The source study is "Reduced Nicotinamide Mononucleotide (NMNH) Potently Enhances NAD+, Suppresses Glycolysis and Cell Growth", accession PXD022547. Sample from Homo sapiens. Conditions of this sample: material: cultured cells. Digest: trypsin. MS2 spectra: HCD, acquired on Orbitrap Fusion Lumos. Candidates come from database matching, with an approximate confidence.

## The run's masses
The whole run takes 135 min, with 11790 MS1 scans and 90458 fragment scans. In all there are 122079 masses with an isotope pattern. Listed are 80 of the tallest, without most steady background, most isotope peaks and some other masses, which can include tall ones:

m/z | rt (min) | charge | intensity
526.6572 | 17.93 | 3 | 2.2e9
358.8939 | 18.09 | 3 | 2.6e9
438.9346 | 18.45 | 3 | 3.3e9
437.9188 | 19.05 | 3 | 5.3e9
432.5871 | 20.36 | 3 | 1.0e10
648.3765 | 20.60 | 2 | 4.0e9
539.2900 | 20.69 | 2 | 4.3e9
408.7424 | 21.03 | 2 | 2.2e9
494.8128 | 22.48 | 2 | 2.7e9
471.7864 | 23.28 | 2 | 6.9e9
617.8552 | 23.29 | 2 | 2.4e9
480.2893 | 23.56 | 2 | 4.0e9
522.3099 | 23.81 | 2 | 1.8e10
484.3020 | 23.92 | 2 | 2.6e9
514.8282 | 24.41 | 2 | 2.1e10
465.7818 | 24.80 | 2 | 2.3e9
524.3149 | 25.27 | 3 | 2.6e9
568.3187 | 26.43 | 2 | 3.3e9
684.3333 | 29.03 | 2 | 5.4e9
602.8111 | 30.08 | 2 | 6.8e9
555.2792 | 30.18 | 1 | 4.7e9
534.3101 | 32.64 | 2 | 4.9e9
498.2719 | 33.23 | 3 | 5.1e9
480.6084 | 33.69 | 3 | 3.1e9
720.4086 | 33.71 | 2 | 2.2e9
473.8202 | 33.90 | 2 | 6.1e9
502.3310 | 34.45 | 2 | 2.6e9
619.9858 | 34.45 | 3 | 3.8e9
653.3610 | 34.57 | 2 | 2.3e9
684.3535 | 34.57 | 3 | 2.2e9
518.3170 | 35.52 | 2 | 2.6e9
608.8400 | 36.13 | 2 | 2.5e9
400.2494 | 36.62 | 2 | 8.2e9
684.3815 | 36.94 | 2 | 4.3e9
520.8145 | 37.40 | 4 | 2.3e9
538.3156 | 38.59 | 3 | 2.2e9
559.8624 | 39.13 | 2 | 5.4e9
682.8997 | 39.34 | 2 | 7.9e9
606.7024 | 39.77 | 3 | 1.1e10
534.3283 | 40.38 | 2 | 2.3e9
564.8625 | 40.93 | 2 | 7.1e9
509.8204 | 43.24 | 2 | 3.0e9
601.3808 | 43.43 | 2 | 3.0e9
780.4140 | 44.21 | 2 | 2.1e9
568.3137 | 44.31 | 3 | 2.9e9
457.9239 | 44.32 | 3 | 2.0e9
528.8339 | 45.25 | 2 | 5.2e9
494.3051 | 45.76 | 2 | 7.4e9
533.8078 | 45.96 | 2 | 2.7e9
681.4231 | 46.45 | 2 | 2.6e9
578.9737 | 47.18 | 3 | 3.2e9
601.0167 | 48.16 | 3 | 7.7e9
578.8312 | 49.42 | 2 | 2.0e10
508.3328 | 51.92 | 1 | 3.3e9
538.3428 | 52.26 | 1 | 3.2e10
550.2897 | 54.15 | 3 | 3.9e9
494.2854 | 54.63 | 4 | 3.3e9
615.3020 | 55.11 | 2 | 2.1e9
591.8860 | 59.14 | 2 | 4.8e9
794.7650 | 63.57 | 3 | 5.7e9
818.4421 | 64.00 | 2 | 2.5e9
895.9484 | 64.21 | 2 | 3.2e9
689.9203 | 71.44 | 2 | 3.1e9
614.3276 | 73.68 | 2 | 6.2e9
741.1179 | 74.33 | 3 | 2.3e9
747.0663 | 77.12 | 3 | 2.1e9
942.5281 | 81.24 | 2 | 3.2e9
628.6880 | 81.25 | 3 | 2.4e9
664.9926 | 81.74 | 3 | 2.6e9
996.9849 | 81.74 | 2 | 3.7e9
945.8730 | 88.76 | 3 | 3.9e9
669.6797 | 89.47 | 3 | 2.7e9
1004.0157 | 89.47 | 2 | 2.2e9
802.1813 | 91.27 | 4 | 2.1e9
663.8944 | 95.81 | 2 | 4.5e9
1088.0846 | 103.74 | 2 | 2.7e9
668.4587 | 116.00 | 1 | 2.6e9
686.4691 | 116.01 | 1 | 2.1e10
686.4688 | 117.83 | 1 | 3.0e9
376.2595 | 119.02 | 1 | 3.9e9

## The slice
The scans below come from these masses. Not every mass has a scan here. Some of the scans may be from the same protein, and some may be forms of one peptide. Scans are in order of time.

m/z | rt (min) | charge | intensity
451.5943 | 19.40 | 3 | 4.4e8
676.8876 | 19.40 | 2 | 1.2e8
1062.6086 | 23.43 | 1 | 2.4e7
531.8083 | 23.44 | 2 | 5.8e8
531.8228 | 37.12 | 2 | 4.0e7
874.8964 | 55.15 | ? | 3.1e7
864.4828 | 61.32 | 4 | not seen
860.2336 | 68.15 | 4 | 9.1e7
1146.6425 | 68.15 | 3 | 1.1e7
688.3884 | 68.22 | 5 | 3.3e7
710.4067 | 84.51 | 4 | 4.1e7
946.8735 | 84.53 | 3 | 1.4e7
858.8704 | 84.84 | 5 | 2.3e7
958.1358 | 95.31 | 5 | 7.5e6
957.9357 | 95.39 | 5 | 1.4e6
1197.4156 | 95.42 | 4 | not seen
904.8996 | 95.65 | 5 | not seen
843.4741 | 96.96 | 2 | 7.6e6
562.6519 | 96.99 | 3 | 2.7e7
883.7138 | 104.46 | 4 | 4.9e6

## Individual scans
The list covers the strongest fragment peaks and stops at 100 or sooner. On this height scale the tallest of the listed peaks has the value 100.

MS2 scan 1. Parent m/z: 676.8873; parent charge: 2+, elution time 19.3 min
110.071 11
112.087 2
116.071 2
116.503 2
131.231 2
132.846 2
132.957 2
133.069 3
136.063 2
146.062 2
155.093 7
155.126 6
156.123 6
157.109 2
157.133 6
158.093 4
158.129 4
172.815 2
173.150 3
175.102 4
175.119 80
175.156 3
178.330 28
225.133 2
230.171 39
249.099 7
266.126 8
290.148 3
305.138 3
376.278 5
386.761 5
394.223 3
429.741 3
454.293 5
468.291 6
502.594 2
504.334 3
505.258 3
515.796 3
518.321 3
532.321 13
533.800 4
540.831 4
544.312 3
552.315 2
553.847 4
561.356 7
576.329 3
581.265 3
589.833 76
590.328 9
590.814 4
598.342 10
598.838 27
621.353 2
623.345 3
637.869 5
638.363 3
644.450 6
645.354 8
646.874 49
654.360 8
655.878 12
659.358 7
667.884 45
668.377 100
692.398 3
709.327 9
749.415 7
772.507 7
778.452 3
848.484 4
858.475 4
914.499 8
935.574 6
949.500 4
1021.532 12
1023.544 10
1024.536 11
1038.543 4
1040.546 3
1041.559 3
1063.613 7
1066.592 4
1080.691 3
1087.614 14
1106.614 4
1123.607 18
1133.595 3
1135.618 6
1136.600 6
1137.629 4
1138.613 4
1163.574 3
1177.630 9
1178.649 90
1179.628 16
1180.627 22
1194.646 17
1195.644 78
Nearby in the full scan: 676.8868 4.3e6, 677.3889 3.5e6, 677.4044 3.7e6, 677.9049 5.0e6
ID: [TMT6plex]-GK[TMT6plex]GAYQDR, strong
Protein: T-complex protein 1 subunit delta (CCT4, P50991)
Peak identities: immonium R-NH3 (112.087); y1-H2O+ (157.109); y1-NH3+ (158.093); y1+ (175.119); whole tag (230.171); y2+ (290.148); b4++ (386.761); b5++ (468.291); b6++ (532.321); y7++ (533.800); y4+ (581.265); b7++ (589.833); b2+ (644.450); precursor-H2O++ (667.884); precursor-NH3++ (668.377); y6+ (709.327); b4+ (772.507); b5+ (935.574); b6+ (1063.613); y7+ (1066.592); b7+ (1178.649)

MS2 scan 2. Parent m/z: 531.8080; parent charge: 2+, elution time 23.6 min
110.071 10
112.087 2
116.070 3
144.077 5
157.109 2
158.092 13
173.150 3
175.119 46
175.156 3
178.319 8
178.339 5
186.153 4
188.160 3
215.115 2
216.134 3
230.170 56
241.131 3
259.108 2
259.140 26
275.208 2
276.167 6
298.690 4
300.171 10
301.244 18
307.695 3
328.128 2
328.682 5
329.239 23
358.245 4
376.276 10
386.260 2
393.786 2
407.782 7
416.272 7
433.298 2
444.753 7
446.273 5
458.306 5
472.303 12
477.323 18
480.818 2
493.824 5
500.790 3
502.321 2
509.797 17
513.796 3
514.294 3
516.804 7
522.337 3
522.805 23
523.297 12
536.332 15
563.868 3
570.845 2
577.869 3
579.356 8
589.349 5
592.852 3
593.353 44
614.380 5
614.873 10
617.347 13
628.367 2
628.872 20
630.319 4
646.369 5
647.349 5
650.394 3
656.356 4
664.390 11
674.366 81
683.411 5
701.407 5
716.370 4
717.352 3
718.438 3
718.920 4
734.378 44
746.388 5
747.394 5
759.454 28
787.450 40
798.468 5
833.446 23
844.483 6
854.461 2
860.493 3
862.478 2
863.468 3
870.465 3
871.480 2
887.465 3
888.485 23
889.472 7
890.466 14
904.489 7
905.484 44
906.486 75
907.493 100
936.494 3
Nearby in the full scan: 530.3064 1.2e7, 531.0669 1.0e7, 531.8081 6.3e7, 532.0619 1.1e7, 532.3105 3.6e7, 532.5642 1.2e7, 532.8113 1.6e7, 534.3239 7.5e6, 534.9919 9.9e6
ID: [TMT6plex]-VSNSGITR, very strong
Protein: T-complex protein 1 subunit delta (CCT4, P50991)
Peak identities: immonium R-NH3 (112.087); y1-H2O+ (157.109); y1-NH3+ (158.092); y1+ (175.119); whole tag (230.170); y2-NH3+ (259.140); y2+ (276.167); a1+ (301.244); b1+ (329.239); b2+ (416.272); y4+ (446.273); a3+ (502.321); precursor-H2O++ (522.805); precursor-NH3++ (523.297); a4+ (589.349); b4+ (617.347); y6-NH3+ (630.319); a5+ (646.369); y6+ (647.349); b5-H2O+ (656.356); b5+ (674.366); y7-H2O+ (716.370); y7-NH3+ (717.352); y7+ (734.378); a6+ (759.454); b6+ (787.450); b7-NH3+ (871.480)

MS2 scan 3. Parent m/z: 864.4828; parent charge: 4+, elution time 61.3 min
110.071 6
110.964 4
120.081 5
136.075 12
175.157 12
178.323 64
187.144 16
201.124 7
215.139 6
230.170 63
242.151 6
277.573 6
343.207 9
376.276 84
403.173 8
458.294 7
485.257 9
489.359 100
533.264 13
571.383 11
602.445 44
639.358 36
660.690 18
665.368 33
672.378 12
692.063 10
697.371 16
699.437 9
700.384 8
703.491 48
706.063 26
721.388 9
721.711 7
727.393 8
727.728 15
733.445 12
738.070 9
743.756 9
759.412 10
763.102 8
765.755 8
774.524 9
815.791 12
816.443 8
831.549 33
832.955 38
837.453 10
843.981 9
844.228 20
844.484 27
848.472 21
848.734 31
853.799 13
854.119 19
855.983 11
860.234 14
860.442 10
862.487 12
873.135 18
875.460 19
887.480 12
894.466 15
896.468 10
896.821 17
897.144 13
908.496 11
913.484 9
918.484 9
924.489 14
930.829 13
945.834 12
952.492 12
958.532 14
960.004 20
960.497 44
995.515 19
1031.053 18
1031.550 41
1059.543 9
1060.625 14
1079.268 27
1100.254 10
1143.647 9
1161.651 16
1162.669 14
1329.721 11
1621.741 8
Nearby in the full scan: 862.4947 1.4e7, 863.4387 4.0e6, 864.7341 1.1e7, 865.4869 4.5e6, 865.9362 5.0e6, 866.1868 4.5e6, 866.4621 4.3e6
ID: [TMT6plex]-GMDK[TMT6plex]M[Oxidation]IQDGK[TMT6plex]GDVTITNDGATILK[TMT6plex] selected as M+1, strong / [TMT6plex]-GM[Oxidation]DK[TMT6plex]MIQDGK[TMT6plex]GDVTITNDGATILK[TMT6plex] selected as M+1, very weak
The doubt is over which residue is modified.
Protein: T-complex protein 1 subunit delta (CCT4, P50991)
Peak identities, assuming the first: whole tag (230.170); y1+ (376.276); y2+ (489.359); b3+ (533.264); y3+ (602.445); b12+++ (660.690); b8++ (697.371); y4+ (703.491); b14+++ (727.393); b14+++ 13C (727.728); y5+ (774.524); y6+ (831.549); b11-NH3++ (924.489); b13-H2O++ (1031.053); b13-NH3++ (1031.550); y8+ (1060.625); y9-H2O+ (1143.647); y9+ (1161.651); b8-CH4SO+ (1329.721)

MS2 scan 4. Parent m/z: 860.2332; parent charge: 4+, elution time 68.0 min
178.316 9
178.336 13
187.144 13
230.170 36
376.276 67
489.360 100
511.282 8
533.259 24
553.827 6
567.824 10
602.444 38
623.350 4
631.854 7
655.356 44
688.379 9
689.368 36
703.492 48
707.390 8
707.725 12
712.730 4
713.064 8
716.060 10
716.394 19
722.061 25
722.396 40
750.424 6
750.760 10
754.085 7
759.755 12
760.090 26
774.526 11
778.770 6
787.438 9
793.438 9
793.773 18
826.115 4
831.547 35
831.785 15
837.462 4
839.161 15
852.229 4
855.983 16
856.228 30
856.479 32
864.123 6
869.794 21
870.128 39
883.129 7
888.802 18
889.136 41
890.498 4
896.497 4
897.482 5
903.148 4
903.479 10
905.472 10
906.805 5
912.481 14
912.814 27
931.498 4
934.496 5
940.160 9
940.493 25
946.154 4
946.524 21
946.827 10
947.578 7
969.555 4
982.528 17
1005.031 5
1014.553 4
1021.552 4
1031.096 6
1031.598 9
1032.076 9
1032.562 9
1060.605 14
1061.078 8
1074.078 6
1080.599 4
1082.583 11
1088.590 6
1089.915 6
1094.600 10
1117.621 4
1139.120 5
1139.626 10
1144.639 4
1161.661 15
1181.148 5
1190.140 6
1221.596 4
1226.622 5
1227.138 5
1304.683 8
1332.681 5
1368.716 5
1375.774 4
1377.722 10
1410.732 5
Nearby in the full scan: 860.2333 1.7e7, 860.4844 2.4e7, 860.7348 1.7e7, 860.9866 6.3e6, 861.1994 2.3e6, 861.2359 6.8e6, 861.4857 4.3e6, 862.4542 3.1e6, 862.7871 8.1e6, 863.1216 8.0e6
ID: [TMT6plex]-GMDK[TMT6plex]MIQDGK[TMT6plex]GDVTITNDGATILK[TMT6plex], very strong
Protein: T-complex protein 1 subunit delta (CCT4, P50991)
Peak identities: whole tag (230.170); y1+ (376.276); y2+ (489.360); b5++ (511.282); b3+ (533.259); b6++ (567.824); y3+ (602.444); b7++ (631.854); b12+++ (655.356); b13+++ (688.379); b8++ (689.368); y4+ (703.492); b14+++ (722.061); b14+++ 13C (722.396); b15+++ (759.755); b15+++ 13C (760.090); y5+ (774.526); b16+++ (793.438); b16+++ 13C (793.773); y6+ (831.547); precursor-NH3++++ (855.983); precursor-NH3++++ 13C (856.228); precursor-NH3++++ 13C2 (856.479); b18+++ (869.794); b18+++ 13C (870.128); b19+++ (888.802); b19+++ 13C (889.136); b10++ (896.497); b20+++ (912.481); b20+++ 13C (912.814); b21+++ (946.154); b12++ (982.528); b5+ (1021.552); y16++ (1031.096); y16++ 13C (1031.598); b13++ (1032.076); y8+ (1060.605); b14-NH3++ (1074.078); b14++ (1082.583); b6-NH3+ (1117.621); b15++ (1139.120); b15++ 13C (1139.626); y9-NH3+ (1144.639); y9+ (1161.661); b16-NH3++ (1181.148); b8+ (1377.722)

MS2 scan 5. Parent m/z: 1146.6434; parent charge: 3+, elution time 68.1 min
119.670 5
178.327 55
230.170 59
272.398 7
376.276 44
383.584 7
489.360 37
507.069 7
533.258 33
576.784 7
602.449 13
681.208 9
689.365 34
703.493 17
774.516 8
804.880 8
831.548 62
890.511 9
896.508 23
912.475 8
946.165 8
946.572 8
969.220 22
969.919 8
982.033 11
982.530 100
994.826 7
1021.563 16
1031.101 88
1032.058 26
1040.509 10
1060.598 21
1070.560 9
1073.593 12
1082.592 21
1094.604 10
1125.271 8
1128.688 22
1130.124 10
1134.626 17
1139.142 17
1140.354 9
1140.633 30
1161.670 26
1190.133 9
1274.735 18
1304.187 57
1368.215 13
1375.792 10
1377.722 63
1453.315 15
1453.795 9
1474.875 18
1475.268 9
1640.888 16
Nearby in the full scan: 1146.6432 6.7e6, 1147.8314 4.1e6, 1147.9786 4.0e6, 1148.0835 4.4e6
Same neutral mass as scan 4, in a different charge state and at about the same time. Shared peaks include that scan's y1+, y2+, y3+, y4+, y5+, y6+, y9+ and y16++.
ID: [TMT6plex]-GMDK[TMT6plex]MIQDGK[TMT6plex]GDVTITNDGATILK[TMT6plex], very strong
Protein: T-complex protein 1 subunit delta (CCT4, P50991)
Peak identities: whole tag (230.170); y1+ (376.276); y2+ (489.360); b3+ (533.258); y3+ (602.449); b8++ (689.365); y4+ (703.493); y5+ (774.516); y6+ (831.548); b4+ (890.511); b10++ (896.508); y7+ (946.572); y21+++ (969.220); b12++ (982.530); b5+ (1021.563); y16++ (1031.101); b13++ (1032.058); b14-H2O++ (1073.593); b14++ (1082.592); b15-H2O++ (1130.124); b6+ (1134.626); b15++ (1139.142); precursor-H2O+++ (1140.633); y9+ (1161.670); y10+ (1274.735); b18++ (1304.187); b20++ (1368.215); y11+ (1375.792); b8+ (1377.722); y21++ (1453.315); y12+ (1474.875); b22++ (1475.268)

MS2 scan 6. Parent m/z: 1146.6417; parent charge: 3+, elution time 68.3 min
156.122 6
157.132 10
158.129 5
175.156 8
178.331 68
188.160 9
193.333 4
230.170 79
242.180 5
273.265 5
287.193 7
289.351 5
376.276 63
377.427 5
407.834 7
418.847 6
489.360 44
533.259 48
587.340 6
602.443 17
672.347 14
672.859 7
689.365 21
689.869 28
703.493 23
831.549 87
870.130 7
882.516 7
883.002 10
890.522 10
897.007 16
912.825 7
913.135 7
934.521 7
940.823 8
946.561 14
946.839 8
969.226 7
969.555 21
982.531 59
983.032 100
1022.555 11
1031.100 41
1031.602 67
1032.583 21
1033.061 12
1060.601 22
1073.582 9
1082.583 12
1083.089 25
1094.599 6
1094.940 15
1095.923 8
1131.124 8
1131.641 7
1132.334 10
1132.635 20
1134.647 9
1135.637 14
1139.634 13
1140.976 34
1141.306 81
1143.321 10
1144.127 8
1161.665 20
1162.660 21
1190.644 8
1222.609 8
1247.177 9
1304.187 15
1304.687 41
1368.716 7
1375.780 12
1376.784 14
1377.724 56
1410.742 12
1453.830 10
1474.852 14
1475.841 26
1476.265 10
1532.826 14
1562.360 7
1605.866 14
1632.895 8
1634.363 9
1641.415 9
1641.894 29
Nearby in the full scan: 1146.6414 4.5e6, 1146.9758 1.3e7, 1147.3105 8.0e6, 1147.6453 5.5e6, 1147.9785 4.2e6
Same neutral mass as scan 4, in a different charge state and at about the same time. Shared peaks include scan 4's b14++, y1+, y2+, y3+, y4+, y6+, y9+ and y16++.
ID: [TMT6plex]-GMDK[TMT6plex]MIQDGK[TMT6plex]GDVTITNDGATILK[TMT6plex], very strong
Protein: T-complex protein 1 subunit delta (CCT4, P50991)
Peak identities: whole tag (230.170); b1+ (287.193); y1+ (376.276); y2+ (489.360); b3+ (533.259); y3+ (602.443); b8++ (689.365); b8++ 13C (689.869); y4+ (703.493); y6+ (831.549); b4+ (890.522); y21+++ (969.226); y21+++ 13C (969.555); b12++ (982.531); b12++ 13C (983.032); y16++ (1031.100); y16++ 13C (1031.602); b14-H2O++ (1073.582); b14++ (1082.583); b14++ 13C (1083.089); b6+ (1134.647); precursor-NH3+++ (1140.976); precursor-NH3+++ 13C (1141.306); y18-NH3++ (1144.127); y9+ (1161.665); y9+ 13C (1162.660); b18++ (1304.187); b18++ 13C (1304.687); y11+ (1375.780); y11+ 13C (1376.784); b8+ (1377.724); y12+ (1474.852)

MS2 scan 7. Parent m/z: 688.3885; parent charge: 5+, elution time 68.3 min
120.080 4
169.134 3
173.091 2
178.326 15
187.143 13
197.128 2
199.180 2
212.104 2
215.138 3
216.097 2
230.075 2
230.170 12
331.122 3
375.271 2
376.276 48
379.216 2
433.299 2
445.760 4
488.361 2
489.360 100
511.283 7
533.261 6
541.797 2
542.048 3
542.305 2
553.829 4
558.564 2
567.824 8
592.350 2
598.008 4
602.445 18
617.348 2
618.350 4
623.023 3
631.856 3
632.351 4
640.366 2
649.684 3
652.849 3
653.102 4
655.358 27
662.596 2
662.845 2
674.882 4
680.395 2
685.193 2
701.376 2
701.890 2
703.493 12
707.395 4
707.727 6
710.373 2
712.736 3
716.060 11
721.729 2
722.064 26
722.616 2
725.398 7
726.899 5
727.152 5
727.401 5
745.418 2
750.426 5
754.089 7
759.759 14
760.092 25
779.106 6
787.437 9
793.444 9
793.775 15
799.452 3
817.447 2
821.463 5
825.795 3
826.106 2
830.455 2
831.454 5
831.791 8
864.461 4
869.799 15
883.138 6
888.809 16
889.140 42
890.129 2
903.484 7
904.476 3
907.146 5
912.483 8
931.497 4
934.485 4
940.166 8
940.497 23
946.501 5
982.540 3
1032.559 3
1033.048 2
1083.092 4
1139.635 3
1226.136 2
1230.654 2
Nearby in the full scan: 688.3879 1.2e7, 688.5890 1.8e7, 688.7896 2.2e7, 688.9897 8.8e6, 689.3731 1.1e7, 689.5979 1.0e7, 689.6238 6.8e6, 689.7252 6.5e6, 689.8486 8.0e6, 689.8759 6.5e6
The same neutral mass as scan 5, in a different charge state and at about the same time. The peaks in common include scan 5's b3+, b12++, y1+, y2+, y3+ and y4+.
ID: [TMT6plex]-GMDK[TMT6plex]MIQDGK[TMT6plex]GDVTITNDGATILK[TMT6plex], very strong
Protein: T-complex protein 1 subunit delta (CCT4, P50991)
Peak identities: int(AT) (173.091); int(TI-CO) (187.143); int(TI-H2O) (197.128); int(TI) (215.138); int(TN) (216.097); int(ND) (230.075); whole tag (230.170); y1+ (376.276); b4++ (445.760); y2+ (489.360); b5++ (511.283); b3+ (533.261); b6++ (567.824); b10+++ (598.008); y3+ (602.445); b7++ (631.856); b12+++ (655.358); y4+ (703.493); b14+++ (722.064); b15+++ (759.759); b15+++ 13C (760.092); b16+++ (793.444); b16+++ 13C (793.775); b17+++ (831.454); b17+++ 13C (831.791); b18+++ (869.799); b19+++ (888.809); b19+++ 13C (889.140); b20+++ (912.483); b12++ (982.540)

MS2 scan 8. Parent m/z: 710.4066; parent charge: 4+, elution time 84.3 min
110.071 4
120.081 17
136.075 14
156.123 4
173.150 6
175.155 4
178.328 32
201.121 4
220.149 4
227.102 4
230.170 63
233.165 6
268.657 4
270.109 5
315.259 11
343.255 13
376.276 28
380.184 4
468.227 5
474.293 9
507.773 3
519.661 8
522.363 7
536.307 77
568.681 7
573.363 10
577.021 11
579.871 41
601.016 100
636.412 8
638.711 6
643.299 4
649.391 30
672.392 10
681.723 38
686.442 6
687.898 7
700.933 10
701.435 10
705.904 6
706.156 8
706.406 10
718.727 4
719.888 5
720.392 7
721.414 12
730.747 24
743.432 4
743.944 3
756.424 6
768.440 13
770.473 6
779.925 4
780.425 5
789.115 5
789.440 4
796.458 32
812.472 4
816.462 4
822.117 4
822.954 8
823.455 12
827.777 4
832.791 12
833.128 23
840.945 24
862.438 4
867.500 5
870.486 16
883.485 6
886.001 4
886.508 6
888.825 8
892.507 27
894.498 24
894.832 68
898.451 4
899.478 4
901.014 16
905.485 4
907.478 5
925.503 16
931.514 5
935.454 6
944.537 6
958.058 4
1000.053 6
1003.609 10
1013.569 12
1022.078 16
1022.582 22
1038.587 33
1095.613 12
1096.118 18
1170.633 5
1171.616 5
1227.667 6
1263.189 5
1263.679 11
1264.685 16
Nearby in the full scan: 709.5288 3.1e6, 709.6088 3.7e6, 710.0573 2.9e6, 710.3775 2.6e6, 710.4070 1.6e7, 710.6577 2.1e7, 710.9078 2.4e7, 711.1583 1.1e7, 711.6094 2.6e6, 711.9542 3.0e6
ID: [TMT6plex]-IMVIK[TMT6plex]DIEREDIEFIC[Carbamidomethyl]K[TMT6plex], very strong
Protein: T-complex protein 1 subunit delta (CCT4, P50991)
Peak identities: immonium F (120.081); whole tag (230.170); y2++ (268.657); a1+ (315.259); b1+ (343.255); y1+ (376.276); b2+ (474.293); b9+++ (519.661); y2+ (536.307); b3+ (573.363); b6++ (579.871); b11+++ (601.016); b7++ (636.412); b12+++ (638.711); y3+ (649.391); b13+++ (681.723); b4+ (686.442); b8++ (700.933); b8++ 13C (701.435); precursor-H2O++++ (705.904); precursor-NH3++++ (706.156); precursor-NH3++++ 13C (706.406); y9++ (719.888); y9++ 13C (720.392); b14+++ (730.747); b15+++ (768.440); b9-NH3++ (770.473); y15+++ (789.115); y4+ (796.458); y16+++ (832.791); y16+++ 13C (833.128); y11++ (840.945); b11-NH3++ (892.507); y12++ (898.451); b11++ (901.014); y5+ (925.503); b13-NH3++ (1013.569); b13++ (1022.078); b13++ 13C (1022.582); y6+ (1038.587); b14++ (1095.613); b14++ 13C (1096.118)

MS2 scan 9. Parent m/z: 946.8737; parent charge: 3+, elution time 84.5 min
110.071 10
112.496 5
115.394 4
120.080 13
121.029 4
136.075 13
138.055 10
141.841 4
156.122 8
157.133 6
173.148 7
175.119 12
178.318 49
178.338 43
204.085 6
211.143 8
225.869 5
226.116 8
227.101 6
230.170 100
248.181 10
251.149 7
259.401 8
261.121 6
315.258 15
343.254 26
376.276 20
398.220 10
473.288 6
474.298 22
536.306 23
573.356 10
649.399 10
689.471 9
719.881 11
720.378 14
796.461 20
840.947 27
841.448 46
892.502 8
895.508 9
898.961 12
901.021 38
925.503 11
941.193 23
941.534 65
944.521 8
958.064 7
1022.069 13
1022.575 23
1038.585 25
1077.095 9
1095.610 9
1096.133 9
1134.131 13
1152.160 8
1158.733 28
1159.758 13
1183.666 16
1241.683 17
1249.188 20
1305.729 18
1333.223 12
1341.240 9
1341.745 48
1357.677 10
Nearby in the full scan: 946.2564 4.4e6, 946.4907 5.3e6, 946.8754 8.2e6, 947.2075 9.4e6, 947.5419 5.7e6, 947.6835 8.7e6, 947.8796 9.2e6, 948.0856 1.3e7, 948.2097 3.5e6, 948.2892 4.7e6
Same neutral mass as scan 8, at another charge and at about the same time. The peaks in common include that scan's y1+, y2+, y3+, y4+, y5+, y6+, y9++ and y11++.
ID: [TMT6plex]-IMVIK[TMT6plex]DIEREDIEFIC[Carbamidomethyl]K[TMT6plex], very strong
Protein: T-complex protein 1 subunit delta (CCT4, P50991)
Peak identities: immonium F (120.080); whole tag (230.170); a1+ (315.258); b1+ (343.254); y1+ (376.276); b2+ (474.298); y2+ (536.306); b3+ (573.356); y3+ (649.399); y9++ (719.881); y9++ 13C (720.378); y4+ (796.461); y11++ (840.947); y11++ 13C (841.448); b11-NH3++ (892.502); b11++ (901.021); y5+ (925.503); precursor-NH3+++ (941.193); precursor-NH3+++ 13C (941.534); y6+ (1038.585); y13++ (1077.095); b14++ (1095.610); b15++ (1152.160); b6+ (1158.733)

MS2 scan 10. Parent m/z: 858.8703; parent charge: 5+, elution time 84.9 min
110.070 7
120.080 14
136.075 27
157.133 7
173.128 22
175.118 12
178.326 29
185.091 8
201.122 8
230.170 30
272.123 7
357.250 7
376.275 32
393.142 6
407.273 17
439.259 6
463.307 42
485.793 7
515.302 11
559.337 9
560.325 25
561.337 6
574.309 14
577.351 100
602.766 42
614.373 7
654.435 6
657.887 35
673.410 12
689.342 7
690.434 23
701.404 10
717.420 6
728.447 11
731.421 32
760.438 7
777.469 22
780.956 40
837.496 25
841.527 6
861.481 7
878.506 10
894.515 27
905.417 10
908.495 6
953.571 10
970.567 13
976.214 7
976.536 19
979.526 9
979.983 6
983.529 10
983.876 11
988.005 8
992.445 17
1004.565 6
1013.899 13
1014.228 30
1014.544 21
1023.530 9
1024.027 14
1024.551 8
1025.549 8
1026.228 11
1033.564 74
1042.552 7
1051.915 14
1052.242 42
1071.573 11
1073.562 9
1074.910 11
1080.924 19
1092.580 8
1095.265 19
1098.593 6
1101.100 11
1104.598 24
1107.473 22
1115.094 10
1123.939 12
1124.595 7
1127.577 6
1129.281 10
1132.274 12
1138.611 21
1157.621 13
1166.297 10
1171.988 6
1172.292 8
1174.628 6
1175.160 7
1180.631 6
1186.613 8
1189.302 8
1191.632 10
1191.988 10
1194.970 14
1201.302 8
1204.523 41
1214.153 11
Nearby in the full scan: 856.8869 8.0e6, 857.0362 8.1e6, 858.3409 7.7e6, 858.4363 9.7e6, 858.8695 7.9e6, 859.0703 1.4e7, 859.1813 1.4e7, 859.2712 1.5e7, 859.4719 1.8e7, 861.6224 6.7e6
ID: ALEK[TMT6plex]GIEILTDMSRPVELSDRETLLNSATTSLNSK[TMT6plex], strong
Protein: T-complex protein 1 subunit delta (CCT4, P50991)
Peak identities: a2+ (157.133); whole tag (230.170); y1+ (376.275); int(PVEL) (439.259); y2+ (463.307); b7++ (485.793); y3-H2O+ (559.337); y3-NH3+ (560.325); y3+ (577.351); y4-NH3+ (673.410); y4+ (690.434); b5+ (728.447); y5-NH3+ (760.438); y5+ (777.469); y13-H2O++ (780.956); b6+ (841.527); y6-NH3+ (861.481); y6+ (878.506); b7+ (970.567); b24+++ (976.214); b16-NH3++ (983.529); b25+++ (1013.899); b25+++ 13C (1014.228); y17-H2O++ (1024.551); y17++ (1033.564); b26+++ (1051.915); b26+++ 13C (1052.242); b27+++ (1080.924); b28+++ (1104.598); b20++ (1214.153)

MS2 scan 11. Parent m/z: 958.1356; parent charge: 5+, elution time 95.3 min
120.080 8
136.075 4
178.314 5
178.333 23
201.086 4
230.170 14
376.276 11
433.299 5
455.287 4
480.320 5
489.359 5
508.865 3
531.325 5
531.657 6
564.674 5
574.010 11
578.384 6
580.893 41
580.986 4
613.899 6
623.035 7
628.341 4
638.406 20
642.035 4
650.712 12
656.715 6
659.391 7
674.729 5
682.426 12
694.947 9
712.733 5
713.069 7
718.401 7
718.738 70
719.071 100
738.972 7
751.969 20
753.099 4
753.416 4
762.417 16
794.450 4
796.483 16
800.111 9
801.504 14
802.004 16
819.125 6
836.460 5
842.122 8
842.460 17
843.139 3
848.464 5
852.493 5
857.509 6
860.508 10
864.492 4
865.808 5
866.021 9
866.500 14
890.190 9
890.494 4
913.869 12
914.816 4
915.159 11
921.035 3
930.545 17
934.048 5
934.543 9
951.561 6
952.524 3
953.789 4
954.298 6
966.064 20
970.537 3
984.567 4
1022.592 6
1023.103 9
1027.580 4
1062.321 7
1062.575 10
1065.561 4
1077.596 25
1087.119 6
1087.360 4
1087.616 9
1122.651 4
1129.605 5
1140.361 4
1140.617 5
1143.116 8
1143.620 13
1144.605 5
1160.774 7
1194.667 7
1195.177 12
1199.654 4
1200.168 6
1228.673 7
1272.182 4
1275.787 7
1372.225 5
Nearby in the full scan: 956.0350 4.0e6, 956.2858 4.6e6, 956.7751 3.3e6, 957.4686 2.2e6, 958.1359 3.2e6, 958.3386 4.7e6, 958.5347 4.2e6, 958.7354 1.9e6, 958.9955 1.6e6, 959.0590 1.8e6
ID: [TMT6plex]-TIGTK[TMT6plex]PVAHIDQFTADMLGSAELAEEVNLN[Deamidated]GSGK[TMT6plex]LLK[TMT6plex] selected as M+1, strong
Protein: T-complex protein 1 subunit delta (CCT4, P50991)
Peak identities: immonium F (120.080); int(AE) (201.086); whole tag (230.170); y1+ (376.276); b9+++ (455.287); b5++ (480.320); y2+ (489.359); y5++ (508.865); b11+++ (531.325); b11+++ 13C (531.657); b12+++ (574.010); b7++ (578.384); y7++ (580.893); b8++ (613.899); b13+++ (623.035); y8++ (638.406); b14+++ (656.715); b9++ (682.426); y9++ (694.947); b16+++ (718.738); b16+++ 13C (719.071); b10++ (738.972); y10++ (751.969); b17+++ (762.417); b11++ (796.483); b18+++ (800.111); y11++ (801.504); y11++ 13C (802.004); b19+++ (819.125); y12-NH3++ (857.509); b12++ (860.508); y12++ (866.021); b22+++ (914.816); y13++ (930.545); b13++ (934.048); b13++ 13C (934.543); b23+++ (952.524); y14++ (966.064); b14++ (984.567); y15++ (1022.592); y26+++ (1065.561); b16++ (1077.596); y16++ (1087.119); y16++ 13C (1087.616); y17++ (1122.651); b17++ (1143.116); b17++ 13C (1143.620); y7+ (1160.774); y19++ (1194.667); y19++ 13C (1195.177); b18++ (1199.654); y8+ (1275.787)

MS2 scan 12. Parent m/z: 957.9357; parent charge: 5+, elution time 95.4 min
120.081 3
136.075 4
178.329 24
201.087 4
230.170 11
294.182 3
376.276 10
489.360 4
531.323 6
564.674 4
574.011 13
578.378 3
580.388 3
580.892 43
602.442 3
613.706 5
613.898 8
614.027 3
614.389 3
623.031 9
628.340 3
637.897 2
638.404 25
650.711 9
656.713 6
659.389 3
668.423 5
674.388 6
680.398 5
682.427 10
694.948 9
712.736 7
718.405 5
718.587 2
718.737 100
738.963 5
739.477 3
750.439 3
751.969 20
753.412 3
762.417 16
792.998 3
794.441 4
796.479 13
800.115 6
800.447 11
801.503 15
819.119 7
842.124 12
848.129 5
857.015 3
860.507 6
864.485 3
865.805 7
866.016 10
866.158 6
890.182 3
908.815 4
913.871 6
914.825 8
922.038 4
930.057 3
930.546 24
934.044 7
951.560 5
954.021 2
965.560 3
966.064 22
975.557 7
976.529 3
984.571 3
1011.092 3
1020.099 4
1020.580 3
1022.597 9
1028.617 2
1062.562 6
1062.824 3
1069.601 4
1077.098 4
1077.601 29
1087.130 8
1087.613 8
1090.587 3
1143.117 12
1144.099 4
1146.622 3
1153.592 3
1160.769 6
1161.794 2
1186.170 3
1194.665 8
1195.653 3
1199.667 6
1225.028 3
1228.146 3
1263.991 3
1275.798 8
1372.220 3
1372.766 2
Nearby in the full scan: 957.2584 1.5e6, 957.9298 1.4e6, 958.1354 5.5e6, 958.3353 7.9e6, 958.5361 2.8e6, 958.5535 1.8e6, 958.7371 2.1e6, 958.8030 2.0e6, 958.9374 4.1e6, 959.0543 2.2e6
ID: [TMT6plex]-TIGTK[TMT6plex]PVAHIDQFTADMLGSAELAEEVNLN[Deamidated]GSGK[TMT6plex]LLK[TMT6plex], very strong
Protein: T-complex protein 1 subunit delta (CCT4, P50991)
Peak identities: immonium F (120.081); int(AE) (201.087); whole tag (230.170); y1+ (376.276); y2+ (489.360); b11+++ (531.323); b12+++ (574.011); b7++ (578.378); y7++ (580.892); y3+ (602.442); b8++ (613.898); b13+++ (623.031); y8++ (638.404); b14+++ (656.713); b15+++ (680.398); b9++ (682.427); y9++ (694.948); b16+++ (718.737); b10++ (738.963); y10++ (751.969); b17+++ (762.417); y11-NH3++ (792.998); b11++ (796.479); b18+++ (800.115); b18+++ 13C (800.447); y11++ (801.503); b19+++ (819.119); b20+++ (848.129); y12-H2O++ (857.015); b12++ (860.507); y12++ (866.016); b22+++ (914.825); y13-NH3++ (922.038); y13++ (930.546); b13++ (934.044); y14++ (966.064); b14-H2O++ (975.557); b14++ (984.571); b15-H2O++ (1011.092); b15++ (1020.099); y15++ (1022.597); b16++ (1077.601); y16++ (1087.130); b17++ (1143.117); y7+ (1160.769); y19-NH3++ (1186.170); y19++ (1194.665); b18++ (1199.667); y8+ (1275.798)

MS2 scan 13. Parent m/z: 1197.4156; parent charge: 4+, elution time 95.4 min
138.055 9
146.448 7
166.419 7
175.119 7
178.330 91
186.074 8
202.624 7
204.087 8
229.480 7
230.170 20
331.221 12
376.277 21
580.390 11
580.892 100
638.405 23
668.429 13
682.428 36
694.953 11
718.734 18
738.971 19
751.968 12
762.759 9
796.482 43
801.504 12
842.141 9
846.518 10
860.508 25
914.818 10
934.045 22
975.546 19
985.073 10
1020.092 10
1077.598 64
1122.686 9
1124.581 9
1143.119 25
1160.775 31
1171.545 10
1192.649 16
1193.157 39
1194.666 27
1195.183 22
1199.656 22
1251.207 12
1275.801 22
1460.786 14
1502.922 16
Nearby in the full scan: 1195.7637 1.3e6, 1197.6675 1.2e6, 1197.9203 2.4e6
ID: [TMT6plex]-TIGTK[TMT6plex]PVAHIDQFTADMLGSAELAEEVNLN[Deamidated]GSGK[TMT6plex]LLK[TMT6plex] selected as M+1, strong
Protein: T-complex protein 1 subunit delta (CCT4, P50991)
Peak identities: whole tag (230.170); b1+ (331.221); y1+ (376.277); y7++ (580.892); y8++ (638.405); b9++ (682.428); y9++ (694.953); b16+++ (718.734); b10++ (738.971); y10++ (751.968); b11++ (796.482); y11++ (801.504); b12++ (860.508); b22+++ (914.818); b13++ (934.045); b14-H2O++ (975.546); b15++ (1020.092); b16++ (1077.598); b17++ (1143.119); y7+ (1160.775); precursor-H2O++++ (1192.649); y19++ (1194.666); b18++ (1199.656); y20++ (1251.207); y8+ (1275.801); y10+ (1502.922)

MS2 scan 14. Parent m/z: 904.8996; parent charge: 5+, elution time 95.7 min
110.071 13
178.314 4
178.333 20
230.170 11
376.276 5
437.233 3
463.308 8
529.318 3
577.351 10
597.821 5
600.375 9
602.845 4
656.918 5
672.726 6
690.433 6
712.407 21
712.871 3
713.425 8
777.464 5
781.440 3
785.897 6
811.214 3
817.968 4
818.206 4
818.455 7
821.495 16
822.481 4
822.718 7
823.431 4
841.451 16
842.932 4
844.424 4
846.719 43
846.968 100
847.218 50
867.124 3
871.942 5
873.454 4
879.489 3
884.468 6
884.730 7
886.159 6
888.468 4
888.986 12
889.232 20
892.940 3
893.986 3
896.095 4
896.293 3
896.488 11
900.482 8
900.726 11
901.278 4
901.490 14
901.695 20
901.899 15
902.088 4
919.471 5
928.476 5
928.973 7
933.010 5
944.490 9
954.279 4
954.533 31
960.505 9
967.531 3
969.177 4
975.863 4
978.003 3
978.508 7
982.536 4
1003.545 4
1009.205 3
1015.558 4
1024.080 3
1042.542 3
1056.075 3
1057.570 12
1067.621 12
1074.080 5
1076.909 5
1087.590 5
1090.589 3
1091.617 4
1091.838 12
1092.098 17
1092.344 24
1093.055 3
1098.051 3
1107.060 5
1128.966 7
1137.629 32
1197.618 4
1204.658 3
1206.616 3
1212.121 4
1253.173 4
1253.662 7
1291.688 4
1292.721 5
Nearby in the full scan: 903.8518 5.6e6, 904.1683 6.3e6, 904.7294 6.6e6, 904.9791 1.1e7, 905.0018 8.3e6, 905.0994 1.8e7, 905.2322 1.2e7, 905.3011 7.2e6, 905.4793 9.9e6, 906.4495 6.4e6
Compared with scan 10, this peptide measures about 230.15 Da heavier. Recurring here: that scan's y1+, y2+, y3+, y4+ and y5+.
ID: [TMT6plex]-ALEK[TMT6plex]GIEILTDMSRPVELSDRETLLN[Deamidated]SATTSLNSK[TMT6plex], moderate
Protein: T-complex protein 1 subunit delta (CCT4, P50991), if the peptide is right
Peak identities: whole tag (230.170); y1+ (376.276); y2+ (463.308); y3+ (577.351); b7++ (600.375); b8++ (656.918); b14+++ (672.726); y4+ (690.433); y5+ (777.464); y13-H2O++ (781.440); b11++ (821.495); b20+++ (886.159); precursor-NH3^5 (901.490); precursor-NH3^5 13C (901.695); precursor-NH3^5 13C2 (901.899); y15++ (933.010); y24+++ (960.505); y18++ (1090.589); y9+ (1137.629); y20++ (1204.658); y21++ (1253.173)

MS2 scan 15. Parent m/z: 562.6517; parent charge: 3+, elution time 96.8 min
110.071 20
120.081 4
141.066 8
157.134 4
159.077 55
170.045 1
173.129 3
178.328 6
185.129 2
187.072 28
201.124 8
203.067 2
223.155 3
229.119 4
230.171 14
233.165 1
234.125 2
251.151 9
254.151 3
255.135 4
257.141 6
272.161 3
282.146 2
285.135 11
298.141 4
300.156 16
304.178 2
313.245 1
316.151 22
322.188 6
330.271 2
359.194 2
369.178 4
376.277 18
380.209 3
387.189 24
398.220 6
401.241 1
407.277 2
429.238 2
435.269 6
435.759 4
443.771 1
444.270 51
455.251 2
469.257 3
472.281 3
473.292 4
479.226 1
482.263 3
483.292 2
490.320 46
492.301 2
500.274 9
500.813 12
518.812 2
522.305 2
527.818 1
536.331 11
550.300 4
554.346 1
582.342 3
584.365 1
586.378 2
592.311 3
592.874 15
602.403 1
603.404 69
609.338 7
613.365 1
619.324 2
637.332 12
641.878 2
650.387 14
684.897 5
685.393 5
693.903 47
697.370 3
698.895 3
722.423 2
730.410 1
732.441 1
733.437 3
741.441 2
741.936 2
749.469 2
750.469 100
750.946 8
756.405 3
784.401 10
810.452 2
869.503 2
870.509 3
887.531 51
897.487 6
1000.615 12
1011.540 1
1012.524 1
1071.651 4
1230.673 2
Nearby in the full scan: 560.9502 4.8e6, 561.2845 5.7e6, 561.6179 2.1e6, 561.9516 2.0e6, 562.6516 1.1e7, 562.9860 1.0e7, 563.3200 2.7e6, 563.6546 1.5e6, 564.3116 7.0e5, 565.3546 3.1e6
ID: DALSDLALHFLNK[TMT6plex], very strong
Protein: T-complex protein 1 subunit delta (CCT4, P50991)
Peak identities: immonium H (110.071); immonium F (120.081); int(AL-CO) (157.134); a2+ (159.077); int(LS-CO) (173.129); int(AL) (185.129); b2+ (187.072); int(LS) (201.124); int(SD) (203.067); int(LH-CO) (223.155); int(DL) (229.119); whole tag (230.171); int(LH) (251.151); int(HF-CO) (257.141); a3+ (272.161); b3-H2O+ (282.146); int(HF) (285.135); int(LSD-H2O) (298.141); b3+ (300.156); int(LSD) (316.151); int(ALH) (322.188); a4+ (359.194); b4-H2O+ (369.178); y1+ (376.277); b4+ (387.189); int(LHF) (398.220); int(LSDL) (429.238); y5-NH3++ (435.759); y5++ (444.270); int(ALHF) (469.257); y2-NH3+ (473.292); y2+ (490.320); y6-NH3++ (492.301); y6++ (500.813); y7-NH3++ (527.818); y7++ (536.331); y8-NH3++ (584.365); y3-NH3+ (586.378); y8++ (592.874); y3+ (603.404); y9-NH3++ (641.878); y9++ (650.387); y10-H2O++ (684.897); y10-NH3++ (685.393); y10++ (693.903); y11-H2O++ (741.441); y11-NH3++ (741.936); y4+ (750.469); y5-NH3+ (870.509); y5+ (887.531); y6+ (1000.615); y7+ (1071.651)

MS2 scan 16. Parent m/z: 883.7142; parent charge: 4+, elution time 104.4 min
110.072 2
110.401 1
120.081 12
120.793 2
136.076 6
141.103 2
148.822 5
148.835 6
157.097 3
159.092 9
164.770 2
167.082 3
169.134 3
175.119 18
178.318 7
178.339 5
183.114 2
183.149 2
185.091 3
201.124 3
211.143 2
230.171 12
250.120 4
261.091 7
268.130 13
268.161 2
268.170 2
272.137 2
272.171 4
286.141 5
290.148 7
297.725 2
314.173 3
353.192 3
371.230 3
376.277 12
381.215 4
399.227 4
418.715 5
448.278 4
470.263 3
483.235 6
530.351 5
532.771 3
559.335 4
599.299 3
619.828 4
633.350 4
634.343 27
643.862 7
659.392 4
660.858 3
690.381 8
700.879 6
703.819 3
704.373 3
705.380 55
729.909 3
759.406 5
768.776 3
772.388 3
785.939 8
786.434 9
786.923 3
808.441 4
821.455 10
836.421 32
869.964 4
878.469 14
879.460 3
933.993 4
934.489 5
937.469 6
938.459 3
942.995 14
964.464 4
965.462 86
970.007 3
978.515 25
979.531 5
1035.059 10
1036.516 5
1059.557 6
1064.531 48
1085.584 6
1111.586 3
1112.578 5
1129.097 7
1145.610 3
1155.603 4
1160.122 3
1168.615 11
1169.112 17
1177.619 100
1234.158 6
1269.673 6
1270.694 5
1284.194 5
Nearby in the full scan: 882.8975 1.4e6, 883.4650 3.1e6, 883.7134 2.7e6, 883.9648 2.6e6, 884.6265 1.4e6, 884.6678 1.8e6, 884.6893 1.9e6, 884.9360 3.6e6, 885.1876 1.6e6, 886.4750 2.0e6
ID: [TMT6plex]-AFADAMEVIPSTLAENAGLNPISTVTELRN[Deamidated]R selected as M+1, strong
Protein: T-complex protein 1 subunit delta (CCT4, P50991)
Peak identities: immonium F (120.081); int(PS-CO) (157.097); int(PS-H2O) (167.082); y1+ (175.119); int(IS-H2O) (183.114); int(IP-CO) (183.149); int(PS) (185.091); int(IS) (201.124); int(IP) (211.143); whole tag (230.171); int(ME) (261.091); int(PST-H2O) (268.130); y2-H2O+ (272.137); int(PST) (286.141); y2+ (290.148); int(LAE) (314.173); int(IPST) (399.227); b2+ (448.278); int(PSTLA) (470.263); y4+ (559.335); b4+ (634.343); y11++ (643.862); y19+++ (690.381); y12++ (700.879); b5+ (705.380); y14++ (785.939); y14++ 13C (786.434); y15++ (821.455); b6+ (836.421); y16-NH3++ (869.964); y16++ (878.469); y17-H2O++ (933.993); y17-NH3++ (934.489); a7+ (937.469); y17++ (942.995); b7+ (965.462); y18-NH3++ (970.007); y18++ (978.515); y19++ (1035.059); y9-NH3+ (1059.557); b8+ (1064.531); y20++ (1085.584); y21++ (1129.097); y22-H2O++ (1168.615); y22-NH3++ (1169.112); b9+ (1177.619); y23++ (1234.158); y11-NH3+ (1269.673)

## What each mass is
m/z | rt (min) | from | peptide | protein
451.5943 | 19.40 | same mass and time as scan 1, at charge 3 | [TMT6plex]-GK[TMT6plex]GAYQDR | CCT4
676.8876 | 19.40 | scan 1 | [TMT6plex]-GK[TMT6plex]GAYQDR | CCT4
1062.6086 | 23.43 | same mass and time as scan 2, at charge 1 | [TMT6plex]-VSNSGITR | CCT4
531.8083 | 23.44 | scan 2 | [TMT6plex]-VSNSGITR | CCT4
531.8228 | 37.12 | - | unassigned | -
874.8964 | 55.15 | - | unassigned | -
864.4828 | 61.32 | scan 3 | [TMT6plex]-GMDK[TMT6plex]M[Oxidation]IQDGK[TMT6plex]GDVTITNDGATILK[TMT6plex] selected as M+1 (site uncertain) | CCT4
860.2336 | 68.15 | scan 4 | [TMT6plex]-GMDK[TMT6plex]MIQDGK[TMT6plex]GDVTITNDGATILK[TMT6plex] | CCT4
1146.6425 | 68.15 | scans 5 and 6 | [TMT6plex]-GMDK[TMT6plex]MIQDGK[TMT6plex]GDVTITNDGATILK[TMT6plex] | CCT4
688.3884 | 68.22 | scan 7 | [TMT6plex]-GMDK[TMT6plex]MIQDGK[TMT6plex]GDVTITNDGATILK[TMT6plex] | CCT4
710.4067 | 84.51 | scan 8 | [TMT6plex]-IMVIK[TMT6plex]DIEREDIEFIC[Carbamidomethyl]K[TMT6plex] | CCT4
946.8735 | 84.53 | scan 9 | [TMT6plex]-IMVIK[TMT6plex]DIEREDIEFIC[Carbamidomethyl]K[TMT6plex] | CCT4
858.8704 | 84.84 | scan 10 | ALEK[TMT6plex]GIEILTDMSRPVELSDRETLLNSATTSLNSK[TMT6plex] | CCT4
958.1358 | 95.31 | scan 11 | [TMT6plex]-TIGTK[TMT6plex]PVAHIDQFTADMLGSAELAEEVNLN[Deamidated]GSGK[TMT6plex]LLK[TMT6plex] selected as M+1 | CCT4
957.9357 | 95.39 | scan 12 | [TMT6plex]-TIGTK[TMT6plex]PVAHIDQFTADMLGSAELAEEVNLN[Deamidated]GSGK[TMT6plex]LLK[TMT6plex] | CCT4
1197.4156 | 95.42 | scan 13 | [TMT6plex]-TIGTK[TMT6plex]PVAHIDQFTADMLGSAELAEEVNLN[Deamidated]GSGK[TMT6plex]LLK[TMT6plex] selected as M+1 | CCT4
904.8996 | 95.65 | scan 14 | [TMT6plex]-ALEK[TMT6plex]GIEILTDMSRPVELSDRETLLN[Deamidated]SATTSLNSK[TMT6plex] (uncertain) | CCT4, if the peptide is right
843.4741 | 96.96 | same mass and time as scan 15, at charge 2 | DALSDLALHFLNK[TMT6plex] | CCT4
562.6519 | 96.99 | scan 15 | DALSDLALHFLNK[TMT6plex] | CCT4
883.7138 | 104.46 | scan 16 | [TMT6plex]-AFADAMEVIPSTLAENAGLNPISTVTELRN[Deamidated]R selected as M+1 | CCT4

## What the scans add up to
- Scans 1, 2, 3, 4, 5, 6, 7, 8, 9, 10, 11, 12, 13, 15 and 16: 8 peptides of T-complex protein 1 subunit delta (CCT4, P50991). These scans cover residues 20-27, 56-79, 140-174, 233-240, 307-319, 322-375 and 453-483 of its 539 residues. Scan 14 may belong here too.